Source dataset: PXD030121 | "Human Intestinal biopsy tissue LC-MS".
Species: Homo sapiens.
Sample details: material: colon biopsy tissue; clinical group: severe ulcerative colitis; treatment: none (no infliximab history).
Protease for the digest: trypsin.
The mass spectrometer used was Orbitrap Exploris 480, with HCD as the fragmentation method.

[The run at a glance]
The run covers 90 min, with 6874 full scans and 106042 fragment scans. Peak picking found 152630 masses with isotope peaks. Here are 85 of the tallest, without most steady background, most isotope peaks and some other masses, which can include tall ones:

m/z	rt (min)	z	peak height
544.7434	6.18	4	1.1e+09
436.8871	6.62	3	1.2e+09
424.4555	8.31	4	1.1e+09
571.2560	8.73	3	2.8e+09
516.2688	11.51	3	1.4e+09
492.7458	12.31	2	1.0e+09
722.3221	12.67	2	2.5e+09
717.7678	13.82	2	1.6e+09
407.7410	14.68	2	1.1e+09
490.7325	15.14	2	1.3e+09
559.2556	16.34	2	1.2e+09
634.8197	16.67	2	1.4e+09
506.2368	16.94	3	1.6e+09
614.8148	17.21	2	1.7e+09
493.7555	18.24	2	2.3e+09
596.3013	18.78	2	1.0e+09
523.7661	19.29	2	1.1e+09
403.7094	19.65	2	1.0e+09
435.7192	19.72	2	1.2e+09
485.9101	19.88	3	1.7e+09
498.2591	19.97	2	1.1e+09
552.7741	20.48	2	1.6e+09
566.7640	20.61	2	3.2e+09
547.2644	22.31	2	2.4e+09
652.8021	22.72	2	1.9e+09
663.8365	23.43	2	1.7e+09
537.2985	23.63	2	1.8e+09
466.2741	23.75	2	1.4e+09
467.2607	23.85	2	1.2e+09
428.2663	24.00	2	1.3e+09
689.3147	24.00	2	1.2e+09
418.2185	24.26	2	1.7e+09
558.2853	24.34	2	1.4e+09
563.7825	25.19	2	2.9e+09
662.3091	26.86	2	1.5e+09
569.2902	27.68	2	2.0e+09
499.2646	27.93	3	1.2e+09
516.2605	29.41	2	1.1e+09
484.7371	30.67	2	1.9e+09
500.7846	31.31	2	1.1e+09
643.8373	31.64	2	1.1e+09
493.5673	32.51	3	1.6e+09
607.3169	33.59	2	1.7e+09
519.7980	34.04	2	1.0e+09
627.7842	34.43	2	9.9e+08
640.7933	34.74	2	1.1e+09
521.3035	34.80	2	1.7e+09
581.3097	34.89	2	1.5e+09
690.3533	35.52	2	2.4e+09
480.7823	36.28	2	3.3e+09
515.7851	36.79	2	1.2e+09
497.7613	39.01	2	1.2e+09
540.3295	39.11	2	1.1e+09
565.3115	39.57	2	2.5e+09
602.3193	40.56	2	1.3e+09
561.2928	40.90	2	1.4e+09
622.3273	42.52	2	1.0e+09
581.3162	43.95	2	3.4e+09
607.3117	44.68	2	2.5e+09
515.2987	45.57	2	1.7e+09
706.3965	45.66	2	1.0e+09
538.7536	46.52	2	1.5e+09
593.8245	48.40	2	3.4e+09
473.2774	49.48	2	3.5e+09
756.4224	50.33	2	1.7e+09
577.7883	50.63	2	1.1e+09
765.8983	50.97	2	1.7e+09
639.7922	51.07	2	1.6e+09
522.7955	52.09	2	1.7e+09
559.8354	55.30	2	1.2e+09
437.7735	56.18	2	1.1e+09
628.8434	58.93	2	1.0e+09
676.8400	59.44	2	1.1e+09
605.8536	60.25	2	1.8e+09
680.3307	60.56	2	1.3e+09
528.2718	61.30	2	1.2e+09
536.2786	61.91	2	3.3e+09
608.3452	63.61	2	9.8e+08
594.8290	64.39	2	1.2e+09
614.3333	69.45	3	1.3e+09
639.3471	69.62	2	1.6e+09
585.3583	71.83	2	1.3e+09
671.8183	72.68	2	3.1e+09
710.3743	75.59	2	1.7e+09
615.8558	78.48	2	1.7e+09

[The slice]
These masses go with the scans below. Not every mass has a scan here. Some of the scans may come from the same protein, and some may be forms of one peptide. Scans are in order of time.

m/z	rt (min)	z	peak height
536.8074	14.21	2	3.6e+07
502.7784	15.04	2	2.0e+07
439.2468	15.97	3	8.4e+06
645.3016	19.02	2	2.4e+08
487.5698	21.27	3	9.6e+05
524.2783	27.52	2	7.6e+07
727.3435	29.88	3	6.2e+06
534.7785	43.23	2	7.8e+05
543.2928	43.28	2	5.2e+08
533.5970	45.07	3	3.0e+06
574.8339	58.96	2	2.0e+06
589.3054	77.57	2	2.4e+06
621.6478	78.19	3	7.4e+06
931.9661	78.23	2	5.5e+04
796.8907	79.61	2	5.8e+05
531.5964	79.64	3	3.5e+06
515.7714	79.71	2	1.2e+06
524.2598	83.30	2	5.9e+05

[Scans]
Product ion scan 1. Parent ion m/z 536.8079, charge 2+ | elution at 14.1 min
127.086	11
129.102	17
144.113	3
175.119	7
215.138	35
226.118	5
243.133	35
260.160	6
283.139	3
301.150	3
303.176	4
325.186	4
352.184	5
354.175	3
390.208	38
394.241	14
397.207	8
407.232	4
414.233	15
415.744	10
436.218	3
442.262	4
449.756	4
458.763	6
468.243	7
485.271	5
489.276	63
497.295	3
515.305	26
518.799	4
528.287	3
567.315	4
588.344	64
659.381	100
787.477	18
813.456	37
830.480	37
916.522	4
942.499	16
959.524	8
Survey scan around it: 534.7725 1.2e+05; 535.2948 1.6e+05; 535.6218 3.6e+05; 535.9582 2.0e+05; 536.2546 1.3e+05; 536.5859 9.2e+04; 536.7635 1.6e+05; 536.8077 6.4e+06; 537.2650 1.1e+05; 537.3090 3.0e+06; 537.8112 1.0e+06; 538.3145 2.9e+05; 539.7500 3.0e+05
Suggested sequence: IEK(carb)AVVSQR (fairly confident, 90%)
Protein: Endoplasmin (HSP90B1, P14625)
Assigned peaks:
127.086	11	?
129.102	17	?
144.113	3	?
175.119	7	y1
215.138	35	a2
226.118	5	?
243.133	35	b2
260.160	6	?
283.139	3	int(EK(carb)-H2O)
301.150	3	int(EK(carb))
303.176	4	y2
325.186	4	?
352.184	5	?
354.175	3	?
390.208	38	y3
394.241	14	?
397.207	8	b3-NH3
407.232	4	y7-NH3^2+
414.233	15	b3
415.744	10	y7^2+
436.218	3	?
442.262	4	?
449.756	4	b8^2+
458.763	6	?
468.243	7	b4-NH3
485.271	5	b4
489.276	63	y4
497.295	3	?
515.305	26	?
518.799	4	?
528.287	3	?
567.315	4	b5-NH3
588.344	64	y5
659.381	100	y6
787.477	18	?
813.456	37	y7-NH3
830.480	37	y7
916.522	4	?
942.499	16	y8-NH3
959.524	8	y8

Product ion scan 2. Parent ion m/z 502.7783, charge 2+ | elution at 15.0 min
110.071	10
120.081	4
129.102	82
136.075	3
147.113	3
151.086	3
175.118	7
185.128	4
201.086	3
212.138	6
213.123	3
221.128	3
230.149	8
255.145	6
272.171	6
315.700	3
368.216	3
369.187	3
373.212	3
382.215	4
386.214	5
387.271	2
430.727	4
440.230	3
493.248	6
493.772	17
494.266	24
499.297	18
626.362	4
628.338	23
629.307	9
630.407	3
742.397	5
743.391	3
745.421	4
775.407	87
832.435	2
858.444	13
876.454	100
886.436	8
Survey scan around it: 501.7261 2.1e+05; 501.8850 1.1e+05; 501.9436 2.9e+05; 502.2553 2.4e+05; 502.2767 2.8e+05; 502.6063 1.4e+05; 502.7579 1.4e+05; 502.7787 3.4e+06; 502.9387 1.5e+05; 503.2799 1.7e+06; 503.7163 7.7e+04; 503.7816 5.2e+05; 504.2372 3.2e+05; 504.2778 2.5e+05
Suggested sequence: KTFEINPR (confident, 99%)
Protein: Endoplasmin (HSP90B1, P14625) (or a close relative)
Assigned peaks:
110.071	10	?
120.081	4	imm. F
129.102	82	?
136.075	3	?
147.113	3	?
151.086	3	?
175.118	7	y1
185.128	4	?
201.086	3	?
212.138	6	b2-H2O
213.123	3	b2-NH3
221.128	3	?
230.149	8	b2
255.145	6	y2-NH3
272.171	6	y2
315.700	3	?
368.216	3	?
369.187	3	y3-NH3
373.212	3	?
382.215	4	?
386.214	5	y3
387.271	2	?
430.727	4	?
440.230	3	?
493.248	6	?
493.772	17	parent-H2O^2+
494.266	24	parent-NH3^2+
499.297	18	y4
626.362	4	?
628.338	23	y5
629.307	9	?
630.407	3	?
742.397	5	?
743.391	3	?
745.421	4	?
775.407	87	y6
832.435	2	?
858.444	13	y7-H2O
876.454	100	y7
886.436	8	?

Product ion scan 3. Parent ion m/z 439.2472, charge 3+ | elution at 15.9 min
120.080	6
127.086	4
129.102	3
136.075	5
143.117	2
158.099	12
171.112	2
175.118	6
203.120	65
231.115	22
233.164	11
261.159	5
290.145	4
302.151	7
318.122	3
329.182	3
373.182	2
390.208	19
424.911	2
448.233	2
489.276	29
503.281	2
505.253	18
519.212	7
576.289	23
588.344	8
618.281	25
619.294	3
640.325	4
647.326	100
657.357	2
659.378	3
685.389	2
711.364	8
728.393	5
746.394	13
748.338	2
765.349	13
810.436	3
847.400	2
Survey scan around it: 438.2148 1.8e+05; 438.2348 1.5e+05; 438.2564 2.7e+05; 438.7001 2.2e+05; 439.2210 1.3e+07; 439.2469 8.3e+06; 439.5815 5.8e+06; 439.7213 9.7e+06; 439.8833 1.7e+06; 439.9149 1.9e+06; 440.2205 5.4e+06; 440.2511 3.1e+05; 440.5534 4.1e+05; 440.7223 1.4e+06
Compared with scan 1, the neutral mass is about 243.12 Da heavier. Shared peaks include scan 1's y1, y3, y4, y5 and y6. Shifted by that mass: that scan's b3 to 657.357 (b5 here), b4 to 728.393 (b6 here).
Suggested sequence: DKIEK(carb)AVVSQR (leaning, 75%); or (carb)-DKIEKAVVSQR (doubtful, 5%); or DK(carb)IEKAVVSQR (doubtful, 5%)
The fragments leave the site open.
Protein: Endoplasmin (HSP90B1, P14625)
Assigned peaks (top candidate):
120.080	6	?
127.086	4	?
129.102	3	?
136.075	5	?
143.117	2	?
158.099	12	?
171.112	2	?
175.118	6	y1
203.120	65	?
231.115	22	?
233.164	11	?
261.159	5	?
290.145	4	?
302.151	7	?
318.122	3	?
329.182	3	b5^2+
373.182	2	y3-NH3
390.208	19	y3
424.911	2	?
448.233	2	?
489.276	29	y4
503.281	2	?
505.253	18	?
519.212	7	?
576.289	23	?
588.344	8	y5
618.281	25	?
619.294	3	?
640.325	4	b5-NH3
647.326	100	?
657.357	2	b5
659.378	3	y6
685.389	2	?
711.364	8	b6-NH3
728.393	5	b6
746.394	13	?
748.338	2	?
765.349	13	?
810.436	3	b7-NH3
847.400	2	?

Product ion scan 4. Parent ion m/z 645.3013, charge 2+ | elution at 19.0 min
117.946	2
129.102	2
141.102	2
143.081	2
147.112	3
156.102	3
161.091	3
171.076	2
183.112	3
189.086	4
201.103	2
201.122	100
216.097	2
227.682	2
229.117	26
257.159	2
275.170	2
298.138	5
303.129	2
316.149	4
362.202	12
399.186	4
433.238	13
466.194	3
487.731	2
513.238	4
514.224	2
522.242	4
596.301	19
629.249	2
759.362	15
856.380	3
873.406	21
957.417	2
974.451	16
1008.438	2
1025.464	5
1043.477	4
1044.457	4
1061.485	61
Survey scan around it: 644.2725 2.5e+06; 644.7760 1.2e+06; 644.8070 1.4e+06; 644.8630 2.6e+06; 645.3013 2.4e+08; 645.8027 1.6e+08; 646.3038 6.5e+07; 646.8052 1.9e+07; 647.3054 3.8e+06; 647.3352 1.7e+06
Suggested sequence: DISTNYYASQK (confident, 99%)
Protein: Endoplasmin (HSP90B1, P14625)
Assigned peaks:
117.946	2	?
129.102	2	y1-H2O
141.102	2	?
143.081	2	?
147.112	3	y1
156.102	3	?
161.091	3	int(ST-CO)
171.076	2	int(ST-H2O)
183.112	3	?
189.086	4	int(ST)
201.103	2	?
201.122	100	a2
216.097	2	int(TN)
227.682	2	?
229.117	26	b2
257.159	2	y2-H2O
275.170	2	y2
298.138	5	b3-H2O
303.129	2	int(STN)
316.149	4	b3
362.202	12	y3
399.186	4	b4-H2O
433.238	13	y4
466.194	3	int(STNY)
487.731	2	y8^2+
513.238	4	?
514.224	2	?
522.242	4	y9-H2O^2+
596.301	19	y5
629.249	2	?
759.362	15	y6
856.380	3	y7-NH3
873.406	21	y7
957.417	2	y8-NH3
974.451	16	y8
1008.438	2	?
1025.464	5	?
1043.477	4	y9-H2O
1044.457	4	y9-NH3
1061.485	61	y9

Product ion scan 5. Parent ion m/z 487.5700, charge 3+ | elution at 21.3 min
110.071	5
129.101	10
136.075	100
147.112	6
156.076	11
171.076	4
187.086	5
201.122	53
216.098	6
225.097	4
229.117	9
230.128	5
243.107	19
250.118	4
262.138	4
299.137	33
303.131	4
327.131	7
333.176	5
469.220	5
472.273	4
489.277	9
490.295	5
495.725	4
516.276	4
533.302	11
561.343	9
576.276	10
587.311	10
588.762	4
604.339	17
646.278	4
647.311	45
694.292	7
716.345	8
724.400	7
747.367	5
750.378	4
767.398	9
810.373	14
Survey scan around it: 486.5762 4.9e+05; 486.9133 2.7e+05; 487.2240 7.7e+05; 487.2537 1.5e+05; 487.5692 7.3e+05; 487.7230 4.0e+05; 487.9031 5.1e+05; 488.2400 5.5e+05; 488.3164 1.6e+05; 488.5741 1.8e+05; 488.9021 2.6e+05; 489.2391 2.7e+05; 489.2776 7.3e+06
Suggested sequence: DISTNYYASQK(carb)K (tentative, 40%)
Protein: Endoplasmin (HSP90B1, P14625), if the peptide is right
Assigned peaks:
110.071	5	?
129.101	10	y1-H2O
136.075	100	imm. Y
147.112	6	y1
156.076	11	?
171.076	4	?
187.086	5	?
201.122	53	a2
216.098	6	int(TN)
225.097	4	?
229.117	9	b2
230.128	5	?
243.107	19	?
250.118	4	?
262.138	4	?
299.137	33	int(YY-CO)
303.131	4	int(STN)
327.131	7	int(YY)
333.176	5	?
469.220	5	?
472.273	4	?
489.277	9	?
490.295	5	?
495.725	4	?
516.276	4	y4-NH3
533.302	11	y4
561.343	9	?
576.276	10	?
587.311	10	y5-NH3
588.762	4	?
604.339	17	y5
646.278	4	?
647.311	45	?
694.292	7	b6
716.345	8	?
724.400	7	?
747.367	5	?
750.378	4	y6-NH3
767.398	9	y6
810.373	14	?

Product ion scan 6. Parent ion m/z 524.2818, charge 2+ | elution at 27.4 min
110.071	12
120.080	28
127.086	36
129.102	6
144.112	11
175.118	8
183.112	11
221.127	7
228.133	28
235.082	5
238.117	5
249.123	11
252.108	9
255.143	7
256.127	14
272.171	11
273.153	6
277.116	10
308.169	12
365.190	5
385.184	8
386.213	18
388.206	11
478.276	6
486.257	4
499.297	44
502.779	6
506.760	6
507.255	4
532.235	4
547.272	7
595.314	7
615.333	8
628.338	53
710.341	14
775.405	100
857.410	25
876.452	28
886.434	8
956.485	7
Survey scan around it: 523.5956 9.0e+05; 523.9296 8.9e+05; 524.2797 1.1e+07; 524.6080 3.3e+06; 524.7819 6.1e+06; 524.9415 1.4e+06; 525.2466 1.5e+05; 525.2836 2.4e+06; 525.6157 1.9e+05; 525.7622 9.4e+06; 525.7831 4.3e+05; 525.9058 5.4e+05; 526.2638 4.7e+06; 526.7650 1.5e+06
Compared with scan 2, this peptide measures about 43.01 Da heavier. The peaks in common include scan 2's y1, y2, y3, y4, y5, y6 and y7. Shifted by that mass: scan 2's b2 to 273.153.
Suggested sequence: K(carb)TFEINPR (leaning, 75%); or (carb)-KTFEINPR (doubtful, 10%)
The fragments leave the site open.
Protein: Endoplasmin (HSP90B1, P14625) (or a close relative)
Assigned peaks (top candidate):
110.071	12	?
120.080	28	imm. F
127.086	36	?
129.102	6	?
144.112	11	a1
175.118	8	y1
183.112	11	?
221.127	7	int(TF-CO)
228.133	28	int(IN)
235.082	5	?
238.117	5	?
249.123	11	int(TF)
252.108	9	?
255.143	7	b2-H2O
256.127	14	b2-NH3
272.171	11	y2
273.153	6	b2
277.116	10	int(FE)
308.169	12	?
365.190	5	?
385.184	8	?
386.213	18	y3
388.206	11	y6^2+
478.276	6	?
486.257	4	?
499.297	44	y4
502.779	6	?
506.760	6	?
507.255	4	?
532.235	4	b4-NH3
547.272	7	?
595.314	7	?
615.333	8	?
628.338	53	y5
710.341	14	?
775.405	100	y6
857.410	25	?
876.452	28	y7
886.434	8	?
956.485	7	?

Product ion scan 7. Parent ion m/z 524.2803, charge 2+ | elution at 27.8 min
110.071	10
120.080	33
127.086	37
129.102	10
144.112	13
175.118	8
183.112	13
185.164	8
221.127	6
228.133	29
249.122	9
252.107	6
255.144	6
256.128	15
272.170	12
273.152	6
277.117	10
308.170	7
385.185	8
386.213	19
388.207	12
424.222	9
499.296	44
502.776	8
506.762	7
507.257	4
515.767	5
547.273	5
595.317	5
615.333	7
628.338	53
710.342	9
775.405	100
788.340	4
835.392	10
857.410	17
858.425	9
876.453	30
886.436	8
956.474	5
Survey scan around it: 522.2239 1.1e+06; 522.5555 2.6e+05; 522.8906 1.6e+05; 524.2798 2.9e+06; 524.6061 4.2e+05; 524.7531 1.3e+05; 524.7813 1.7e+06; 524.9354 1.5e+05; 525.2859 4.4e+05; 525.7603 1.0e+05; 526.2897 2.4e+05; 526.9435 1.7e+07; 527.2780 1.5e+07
Compared with scan 2, the neutral mass is about 43.00 Da heavier. Shared peaks include scan 2's y1, y2, y3, y4, y5, y6 and y7. Shifted by that mass: scan 2's b2 to 273.152.
Suggested sequence: K(carb)TFEINPR (fairly confident, 85%); or (carb)-KTFEINPR (doubtful, 5%)
The fragments leave the site open.
Protein: Endoplasmin (HSP90B1, P14625) (or a close relative)
Assigned peaks (top candidate):
110.071	10	?
120.080	33	imm. F
127.086	37	?
129.102	10	?
144.112	13	a1
175.118	8	y1
183.112	13	?
185.164	8	?
221.127	6	int(TF-CO)
228.133	29	int(IN)
249.122	9	int(TF)
252.107	6	?
255.144	6	b2-H2O
256.128	15	b2-NH3
272.170	12	y2
273.152	6	b2
277.117	10	int(FE)
308.170	7	?
385.185	8	?
386.213	19	y3
388.207	12	y6^2+
424.222	9	?
499.296	44	y4
502.776	8	?
506.762	7	?
507.257	4	?
515.767	5	parent-NH3^2+
547.273	5	?
595.317	5	?
615.333	7	?
628.338	53	y5
710.342	9	?
775.405	100	y6
788.340	4	?
835.392	10	?
857.410	17	?
858.425	9	?
876.453	30	y7
886.436	8	?
956.474	5	?

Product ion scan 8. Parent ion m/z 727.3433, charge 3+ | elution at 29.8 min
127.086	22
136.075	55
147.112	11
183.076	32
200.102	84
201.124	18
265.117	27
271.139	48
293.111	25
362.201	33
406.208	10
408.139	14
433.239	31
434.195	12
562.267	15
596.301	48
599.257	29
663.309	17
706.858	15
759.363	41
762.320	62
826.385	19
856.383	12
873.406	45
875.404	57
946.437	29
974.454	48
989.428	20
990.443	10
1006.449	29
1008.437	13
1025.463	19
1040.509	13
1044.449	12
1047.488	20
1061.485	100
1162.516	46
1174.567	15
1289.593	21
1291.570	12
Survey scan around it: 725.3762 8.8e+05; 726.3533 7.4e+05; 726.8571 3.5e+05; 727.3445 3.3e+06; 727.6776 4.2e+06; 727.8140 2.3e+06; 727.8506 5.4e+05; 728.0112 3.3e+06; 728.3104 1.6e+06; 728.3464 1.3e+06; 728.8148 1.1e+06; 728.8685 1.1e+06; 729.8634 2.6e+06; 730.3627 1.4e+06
Against scan 4, this peptide measures about 890.42 Da heavier. The peaks in common include that scan's y1, y3, y4, y5, y6, y7, y8 and y9.
Suggested sequence: AQAYQTGK(carb)DISTNYYASQK (fairly confident, 90%)
Protein: Endoplasmin (HSP90B1, P14625)
Assigned peaks:
127.086	22	?
136.075	55	imm. Y
147.112	11	y1
183.076	32	b2-NH3
200.102	84	b2
201.124	18	int(IS)
265.117	27	?
271.139	48	b3
293.111	25	?
362.201	33	y3
406.208	10	?
408.139	14	?
433.239	31	y4
434.195	12	?
562.267	15	?
596.301	48	y5
599.257	29	?
663.309	17	b6
706.858	15	?
759.363	41	y6
762.320	62	?
826.385	19	?
856.383	12	y7-NH3
873.406	45	y7
875.404	57	?
946.437	29	y16-H2O^2+
974.454	48	y8
989.428	20	b9-NH3
990.443	10	?
1006.449	29	b9
1008.437	13	?
1025.463	19	?
1040.509	13	?
1044.449	12	y9-NH3
1047.488	20	?
1061.485	100	y9
1162.516	46	?
1174.567	15	y10
1289.593	21	y11
1291.570	12	?

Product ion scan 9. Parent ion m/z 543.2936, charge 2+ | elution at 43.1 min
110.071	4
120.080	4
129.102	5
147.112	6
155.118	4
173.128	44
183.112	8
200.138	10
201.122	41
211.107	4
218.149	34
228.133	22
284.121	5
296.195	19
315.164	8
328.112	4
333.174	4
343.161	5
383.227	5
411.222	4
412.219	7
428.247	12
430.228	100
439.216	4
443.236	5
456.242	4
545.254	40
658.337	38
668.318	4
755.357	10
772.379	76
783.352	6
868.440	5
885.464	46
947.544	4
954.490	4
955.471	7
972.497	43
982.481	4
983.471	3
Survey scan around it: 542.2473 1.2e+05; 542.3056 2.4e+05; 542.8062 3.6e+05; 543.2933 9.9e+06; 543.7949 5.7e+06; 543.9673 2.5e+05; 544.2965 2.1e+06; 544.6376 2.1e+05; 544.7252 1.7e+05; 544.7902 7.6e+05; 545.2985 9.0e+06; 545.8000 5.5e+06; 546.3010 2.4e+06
Suggested sequence: LSLNIDPDAK (confident, 99%)
Protein: Endoplasmin (HSP90B1, P14625)
Assigned peaks:
110.071	4	?
120.080	4	?
129.102	5	y1-H2O
147.112	6	y1
155.118	4	?
173.128	44	a2
183.112	8	b2-H2O
200.138	10	y2-H2O
201.122	41	b2
211.107	4	?
218.149	34	y2
228.133	22	int(LN)
284.121	5	int(PDA)
296.195	19	b3-H2O
315.164	8	y3-H2O
328.112	4	int(DPD)
333.174	4	y3
343.161	5	int(NID)
383.227	5	?
411.222	4	b4-NH3
412.219	7	y4-H2O
428.247	12	b4
430.228	100	y4
439.216	4	?
443.236	5	y8^2+
456.242	4	int(LNID)
545.254	40	y5
658.337	38	y6
668.318	4	?
755.357	10	y7-NH3
772.379	76	y7
783.352	6	?
868.440	5	b8
885.464	46	y8
947.544	4	?
954.490	4	y9-H2O
955.471	7	y9-NH3
972.497	43	y9
982.481	4	?
983.471	3	?

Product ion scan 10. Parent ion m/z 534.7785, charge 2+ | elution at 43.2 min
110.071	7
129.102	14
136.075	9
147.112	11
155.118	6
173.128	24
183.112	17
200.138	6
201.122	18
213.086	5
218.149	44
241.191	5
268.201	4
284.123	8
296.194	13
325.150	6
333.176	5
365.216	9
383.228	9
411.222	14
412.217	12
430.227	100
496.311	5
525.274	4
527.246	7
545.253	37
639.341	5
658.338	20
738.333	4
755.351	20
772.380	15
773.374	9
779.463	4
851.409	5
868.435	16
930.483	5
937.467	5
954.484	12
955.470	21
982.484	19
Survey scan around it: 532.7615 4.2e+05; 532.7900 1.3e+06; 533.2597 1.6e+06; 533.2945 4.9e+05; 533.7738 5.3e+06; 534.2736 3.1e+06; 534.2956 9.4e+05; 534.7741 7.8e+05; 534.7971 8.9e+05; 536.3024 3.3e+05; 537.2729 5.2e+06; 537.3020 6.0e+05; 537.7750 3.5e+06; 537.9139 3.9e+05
Relative to scan 9, the neutral mass is about 17.03 Da lighter. Recurring here: that scan's b2, y1, y2, y3, y4, y5 and y6. Moved by the same mass: scan 9's b4 to 411.222, b8 to 851.409, y7 to 755.351, y8 to 868.435, y9 to 955.470.
Suggested sequence: LSLN(-nh3)IDPDAK (leaning, 75%)
Protein: Endoplasmin (HSP90B1, P14625), if the peptide is right
Assigned peaks:
110.071	7	?
129.102	14	y1-H2O
136.075	9	?
147.112	11	y1
155.118	6	?
173.128	24	a2
183.112	17	b2-H2O
200.138	6	y2-H2O
201.122	18	b2
213.086	5	int(DP)
218.149	44	y2
241.191	5	?
268.201	4	?
284.123	8	int(PDA)
296.194	13	b3-H2O
325.150	6	?
333.176	5	y3
365.216	9	?
383.228	9	a4
411.222	14	b4
412.217	12	y4-H2O
430.227	100	y4
496.311	5	?
525.274	4	?
527.246	7	y5-H2O
545.253	37	y5
639.341	5	?
658.338	20	y6
738.333	4	y7-NH3
755.351	20	y7
772.380	15	?
773.374	9	?
779.463	4	?
851.409	5	b8
868.435	16	y8
930.483	5	?
937.467	5	y9-H2O
954.484	12	?
955.470	21	y9
982.484	19	?

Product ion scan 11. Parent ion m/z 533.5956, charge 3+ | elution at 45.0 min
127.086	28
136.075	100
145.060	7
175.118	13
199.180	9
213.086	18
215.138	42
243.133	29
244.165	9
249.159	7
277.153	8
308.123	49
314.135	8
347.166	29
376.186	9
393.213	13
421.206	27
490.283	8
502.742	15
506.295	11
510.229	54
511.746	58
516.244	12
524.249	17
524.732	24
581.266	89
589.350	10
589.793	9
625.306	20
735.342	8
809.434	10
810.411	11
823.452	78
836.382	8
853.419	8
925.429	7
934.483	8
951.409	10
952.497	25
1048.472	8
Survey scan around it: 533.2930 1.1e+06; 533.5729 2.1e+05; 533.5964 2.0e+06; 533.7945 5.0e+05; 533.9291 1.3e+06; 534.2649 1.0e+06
Suggested sequence: not identified

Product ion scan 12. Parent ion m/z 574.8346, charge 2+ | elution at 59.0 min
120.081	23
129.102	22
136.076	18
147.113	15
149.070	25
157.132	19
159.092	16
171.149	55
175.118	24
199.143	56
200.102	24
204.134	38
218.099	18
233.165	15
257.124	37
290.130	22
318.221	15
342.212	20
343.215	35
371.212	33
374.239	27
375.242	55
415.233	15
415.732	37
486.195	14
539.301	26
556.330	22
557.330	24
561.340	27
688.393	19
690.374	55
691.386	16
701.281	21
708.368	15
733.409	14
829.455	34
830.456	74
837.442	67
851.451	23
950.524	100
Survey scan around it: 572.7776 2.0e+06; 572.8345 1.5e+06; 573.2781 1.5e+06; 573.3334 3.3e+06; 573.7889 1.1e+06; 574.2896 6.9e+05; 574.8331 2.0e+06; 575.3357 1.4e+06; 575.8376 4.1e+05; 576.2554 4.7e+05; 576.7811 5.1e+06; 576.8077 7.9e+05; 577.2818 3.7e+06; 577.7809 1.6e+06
Suggested sequence: VVLFETATLR (confident, 99%)
Protein: Endoplasmin (HSP90B1, P14625)
Assigned peaks:
120.081	23	imm. F
129.102	22	?
136.076	18	?
147.113	15	?
149.070	25	?
157.132	19	?
159.092	16	?
171.149	55	a2
175.118	24	y1
199.143	56	b2
200.102	24	?
204.134	38	?
218.099	18	?
233.165	15	?
257.124	37	?
290.130	22	?
318.221	15	?
342.212	20	?
343.215	35	?
371.212	33	?
374.239	27	?
375.242	55	?
415.233	15	?
415.732	37	?
486.195	14	?
539.301	26	?
556.330	22	?
557.330	24	?
561.340	27	?
688.393	19	?
690.374	55	y6
691.386	16	?
701.281	21	?
708.368	15	?
733.409	14	?
829.455	34	?
830.456	74	?
837.442	67	y7
851.451	23	?
950.524	100	y8

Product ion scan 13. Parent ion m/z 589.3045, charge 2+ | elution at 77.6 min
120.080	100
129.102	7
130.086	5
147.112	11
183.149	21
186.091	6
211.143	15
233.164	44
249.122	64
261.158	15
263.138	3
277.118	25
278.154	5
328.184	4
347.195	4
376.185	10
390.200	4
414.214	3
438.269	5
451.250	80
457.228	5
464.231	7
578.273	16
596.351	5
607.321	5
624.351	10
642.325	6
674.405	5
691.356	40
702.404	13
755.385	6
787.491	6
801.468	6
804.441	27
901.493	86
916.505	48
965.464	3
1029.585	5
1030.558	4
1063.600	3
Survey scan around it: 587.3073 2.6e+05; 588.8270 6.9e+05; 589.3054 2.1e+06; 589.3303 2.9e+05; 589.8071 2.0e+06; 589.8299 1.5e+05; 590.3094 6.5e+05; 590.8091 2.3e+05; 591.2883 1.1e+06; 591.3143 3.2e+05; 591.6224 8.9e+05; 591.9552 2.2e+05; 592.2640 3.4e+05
Suggested sequence: FEPLLNWMK (confident, 99%)
Protein: Endoplasmin (HSP90B1, P14625)
Assigned peaks:
120.080	100	imm. F
129.102	7	y1-H2O
130.086	5	y1-NH3
147.112	11	y1
183.149	21	int(PL-CO)
186.091	6	?
211.143	15	int(PL)
233.164	44	?
249.122	64	a2
261.158	15	?
263.138	3	?
277.118	25	b2
278.154	5	y2
328.184	4	?
347.195	4	?
376.185	10	?
390.200	4	?
414.214	3	int(LNW)
438.269	5	int(PLLN)
451.250	80	y7^2+
457.228	5	?
464.231	7	y3
578.273	16	y4
596.351	5	?
607.321	5	?
624.351	10	int(PLLNW)
642.325	6	?
674.405	5	?
691.356	40	y5
702.404	13	?
755.385	6	int(PLLNWM)
787.491	6	?
801.468	6	?
804.441	27	y6
901.493	86	y7
916.505	48	?
965.464	3	?
1029.585	5	?
1030.558	4	?
1063.600	3	?

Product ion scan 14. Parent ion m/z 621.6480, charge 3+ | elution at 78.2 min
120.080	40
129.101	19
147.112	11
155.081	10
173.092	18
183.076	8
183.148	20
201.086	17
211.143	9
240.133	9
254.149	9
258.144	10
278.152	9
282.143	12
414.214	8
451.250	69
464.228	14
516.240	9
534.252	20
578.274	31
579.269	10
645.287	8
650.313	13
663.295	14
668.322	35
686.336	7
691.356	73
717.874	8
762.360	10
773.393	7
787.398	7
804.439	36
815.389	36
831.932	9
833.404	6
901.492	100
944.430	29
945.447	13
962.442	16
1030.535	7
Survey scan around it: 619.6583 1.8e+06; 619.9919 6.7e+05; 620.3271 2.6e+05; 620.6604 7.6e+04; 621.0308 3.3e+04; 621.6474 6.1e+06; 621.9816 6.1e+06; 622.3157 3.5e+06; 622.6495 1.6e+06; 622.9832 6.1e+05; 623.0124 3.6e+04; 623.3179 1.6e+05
Compared with scan 13, the neutral mass is about 685.33 Da heavier. The peaks in common include that scan's y1, y2, y3, y4, y5, y6, y7 and y7^2+. Shifted by that mass: scan 13's b2 to 962.442 (b8 here).
Suggested sequence: EAVEKEFEPLLNWMK (confident, 99%)
Protein: Endoplasmin (HSP90B1, P14625)
Assigned peaks:
120.080	40	imm. F
129.101	19	y1-H2O
147.112	11	y1
155.081	10	?
173.092	18	a2
183.076	8	b2-H2O
183.148	20	int(PL-CO)
201.086	17	b2
211.143	9	int(PL)
240.133	9	int(EK-H2O)
254.149	9	?
258.144	10	int(EK)
278.152	9	y2
282.143	12	b3-H2O
414.214	8	int(LNW)
451.250	69	y7^2+
464.228	14	y3
516.240	9	?
534.252	20	int(EKEF)
578.274	31	y4
579.269	10	?
645.287	8	?
650.313	13	?
663.295	14	?
668.322	35	b6-H2O
686.336	7	b6
691.356	73	y5
717.874	8	y11^2+
762.360	10	?
773.393	7	y12-H2O^2+
787.398	7	?
804.439	36	y6
815.389	36	b7-H2O
831.932	9	y13^2+
833.404	6	b7
901.492	100	y7
944.430	29	b8-H2O
945.447	13	?
962.442	16	b8
1030.535	7	y8

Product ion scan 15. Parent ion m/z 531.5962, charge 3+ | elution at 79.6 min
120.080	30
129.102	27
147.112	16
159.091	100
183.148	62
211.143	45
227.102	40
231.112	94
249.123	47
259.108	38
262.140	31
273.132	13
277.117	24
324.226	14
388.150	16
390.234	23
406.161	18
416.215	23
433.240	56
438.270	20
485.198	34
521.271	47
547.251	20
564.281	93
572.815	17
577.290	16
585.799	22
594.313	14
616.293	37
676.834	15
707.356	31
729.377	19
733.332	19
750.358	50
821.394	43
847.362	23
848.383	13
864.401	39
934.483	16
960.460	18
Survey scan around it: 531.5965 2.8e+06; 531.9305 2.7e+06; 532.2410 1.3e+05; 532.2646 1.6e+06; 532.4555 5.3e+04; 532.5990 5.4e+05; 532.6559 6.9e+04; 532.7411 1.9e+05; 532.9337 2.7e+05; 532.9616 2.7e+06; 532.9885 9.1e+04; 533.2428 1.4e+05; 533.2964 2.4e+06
Suggested sequence: EFEPLLNWMK(carb)DK (fairly confident, 90%)
Protein: Endoplasmin (HSP90B1, P14625)
Assigned peaks:
120.080	30	imm. F
129.102	27	y1-H2O
147.112	16	y1
159.091	100	imm. W
183.148	62	int(PL-CO)
211.143	45	int(PL)
227.102	40	int(EP)
231.112	94	?
249.123	47	a2
259.108	38	b2-H2O
262.140	31	y2
273.132	13	?
277.117	24	b2
324.226	14	int(PLL)
388.150	16	b3-H2O
390.234	23	?
406.161	18	b3
416.215	23	y3-NH3
433.240	56	y3
438.270	20	int(PLLN)
485.198	34	b4-H2O
521.271	47	?
547.251	20	y4-NH3
564.281	93	y4
572.815	17	?
577.290	16	?
585.799	22	y9-NH3^2+
594.313	14	y9^2+
616.293	37	b5
676.834	15	?
707.356	31	?
729.377	19	b6
733.332	19	y5-NH3
750.358	50	y5
821.394	43	?
847.362	23	?
848.383	13	?
864.401	39	y6
934.483	16	?
960.460	18	y7-NH3

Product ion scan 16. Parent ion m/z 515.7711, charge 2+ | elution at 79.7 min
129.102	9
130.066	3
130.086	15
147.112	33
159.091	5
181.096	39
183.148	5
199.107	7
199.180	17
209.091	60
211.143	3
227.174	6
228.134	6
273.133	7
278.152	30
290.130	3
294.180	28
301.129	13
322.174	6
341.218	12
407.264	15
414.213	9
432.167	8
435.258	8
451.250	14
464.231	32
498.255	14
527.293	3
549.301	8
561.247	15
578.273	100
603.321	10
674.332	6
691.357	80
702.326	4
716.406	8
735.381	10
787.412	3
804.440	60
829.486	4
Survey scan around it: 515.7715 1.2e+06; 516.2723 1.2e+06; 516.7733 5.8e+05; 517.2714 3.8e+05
Relative to scan 13, the neutral mass is about 147.07 Da lighter. Recurring here: that scan's y1, y2, y3, y4, y5, y6 and y7^2+.
Suggested sequence: EPLLNWMK (confident, 99%)
Protein: Endoplasmin (HSP90B1, P14625)
Assigned peaks:
129.102	9	y1-H2O
130.066	3	?
130.086	15	y1-NH3
147.112	33	y1
159.091	5	imm. W
181.096	39	?
183.148	5	int(PL-CO)
199.107	7	a2
199.180	17	int(LL-CO)
209.091	60	b2-H2O
211.143	3	int(PL)
227.174	6	int(LL)
228.134	6	int(LN)
273.133	7	int(NW-CO)
278.152	30	y2
290.130	3	?
294.180	28	?
301.129	13	int(NW)
322.174	6	b3-H2O
341.218	12	int(LLN)
407.264	15	?
414.213	9	int(LNW)
432.167	8	int(NWM)
435.258	8	b4-H2O
451.250	14	y7^2+
464.231	32	y3
498.255	14	?
527.293	3	int(LLNW)
549.301	8	b5-H2O
561.247	15	y4-NH3
578.273	100	y4
603.321	10	?
674.332	6	y5-NH3
691.357	80	y5
702.326	4	?
716.406	8	?
735.381	10	b6-H2O
787.412	3	y6-NH3
804.440	60	y6
829.486	4	?

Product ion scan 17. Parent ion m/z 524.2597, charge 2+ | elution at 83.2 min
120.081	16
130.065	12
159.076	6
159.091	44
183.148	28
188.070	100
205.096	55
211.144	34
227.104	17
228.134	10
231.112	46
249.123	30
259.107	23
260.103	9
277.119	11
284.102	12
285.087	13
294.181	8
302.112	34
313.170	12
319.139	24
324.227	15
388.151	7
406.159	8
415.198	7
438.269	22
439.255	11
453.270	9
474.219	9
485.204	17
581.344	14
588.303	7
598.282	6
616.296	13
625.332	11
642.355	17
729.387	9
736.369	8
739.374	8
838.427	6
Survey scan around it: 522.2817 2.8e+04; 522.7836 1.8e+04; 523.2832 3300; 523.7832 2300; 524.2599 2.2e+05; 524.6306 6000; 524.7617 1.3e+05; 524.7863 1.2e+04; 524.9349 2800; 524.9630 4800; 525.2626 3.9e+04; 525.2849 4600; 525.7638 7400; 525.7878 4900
Compared with scan 15, the neutral mass is about 545.26 Da lighter. Recurring here: that scan's b2, b3, b5 and b6. Moved by the same mass: scan 15's y5 to 205.096 (y1 here), y6 to 319.139 (y2 here).
Suggested sequence: EFEPLLNW (confident, 99%)
Protein: Endoplasmin (HSP90B1, P14625)
Assigned peaks:
120.081	16	imm. F
130.065	12	?
159.076	6	?
159.091	44	imm. W
183.148	28	int(PL-CO)
188.070	100	?
205.096	55	y1
211.144	34	int(PL)
227.104	17	int(EP)
228.134	10	int(LN)
231.112	46	?
249.123	30	a2
259.107	23	b2-H2O
260.103	9	?
277.119	11	b2
284.102	12	?
285.087	13	?
294.181	8	?
302.112	34	y2-NH3
313.170	12	?
319.139	24	y2
324.227	15	int(PLL)
388.151	7	b3-H2O
406.159	8	b3
415.198	7	y3-NH3
438.269	22	int(PLLN)
439.255	11	?
453.270	9	int(EPLL)
474.219	9	?
485.204	17	b4-H2O
581.344	14	?
588.303	7	a5
598.282	6	b5-H2O
616.296	13	b5
625.332	11	y5-NH3
642.355	17	y5
729.387	9	b6
736.369	8	?
739.374	8	?
838.427	6	?

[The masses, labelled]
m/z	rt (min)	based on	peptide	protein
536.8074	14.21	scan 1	IEK(carb)AVVSQR	HSP90B1
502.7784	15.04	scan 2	KTFEINPR	HSP90B1 (or a close relative)
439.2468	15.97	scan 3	DKIEK(carb)AVVSQR (site uncertain)	HSP90B1
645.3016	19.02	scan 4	DISTNYYASQK	HSP90B1
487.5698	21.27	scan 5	DISTNYYASQK(carb)K (only a guess)	HSP90B1, if the peptide is right
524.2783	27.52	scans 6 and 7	K(carb)TFEINPR (site uncertain)	HSP90B1 (or a close relative)
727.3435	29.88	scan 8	AQAYQTGK(carb)DISTNYYASQK	HSP90B1
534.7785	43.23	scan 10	LSLN(-nh3)IDPDAK (uncertain)	HSP90B1, if the peptide is right
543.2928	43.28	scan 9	LSLNIDPDAK	HSP90B1
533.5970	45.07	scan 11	not assigned	-
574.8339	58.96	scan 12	VVLFETATLR	HSP90B1
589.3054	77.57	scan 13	FEPLLNWMK	HSP90B1
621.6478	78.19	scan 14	EAVEKEFEPLLNWMK	HSP90B1
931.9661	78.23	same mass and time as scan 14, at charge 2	EAVEKEFEPLLNWMK	HSP90B1
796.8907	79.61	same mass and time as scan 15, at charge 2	EFEPLLNWMK(carb)DK	HSP90B1
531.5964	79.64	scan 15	EFEPLLNWMK(carb)DK	HSP90B1
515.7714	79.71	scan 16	EPLLNWMK	HSP90B1
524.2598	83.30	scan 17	EFEPLLNW	HSP90B1

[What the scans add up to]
- Scans 1, 2, 3, 4, 6, 7, 8, 9, 12, 13, 14, 15, 16 and 17: 12 peptides of Endoplasmin (HSP90B1, P14625). These scans cover residues 609-625, 629-639, 664-690, 715-724 and 745-754 of its 803 residues. 1 of the peptides could also come from a close relative. Scans 5 and 10 may belong here too.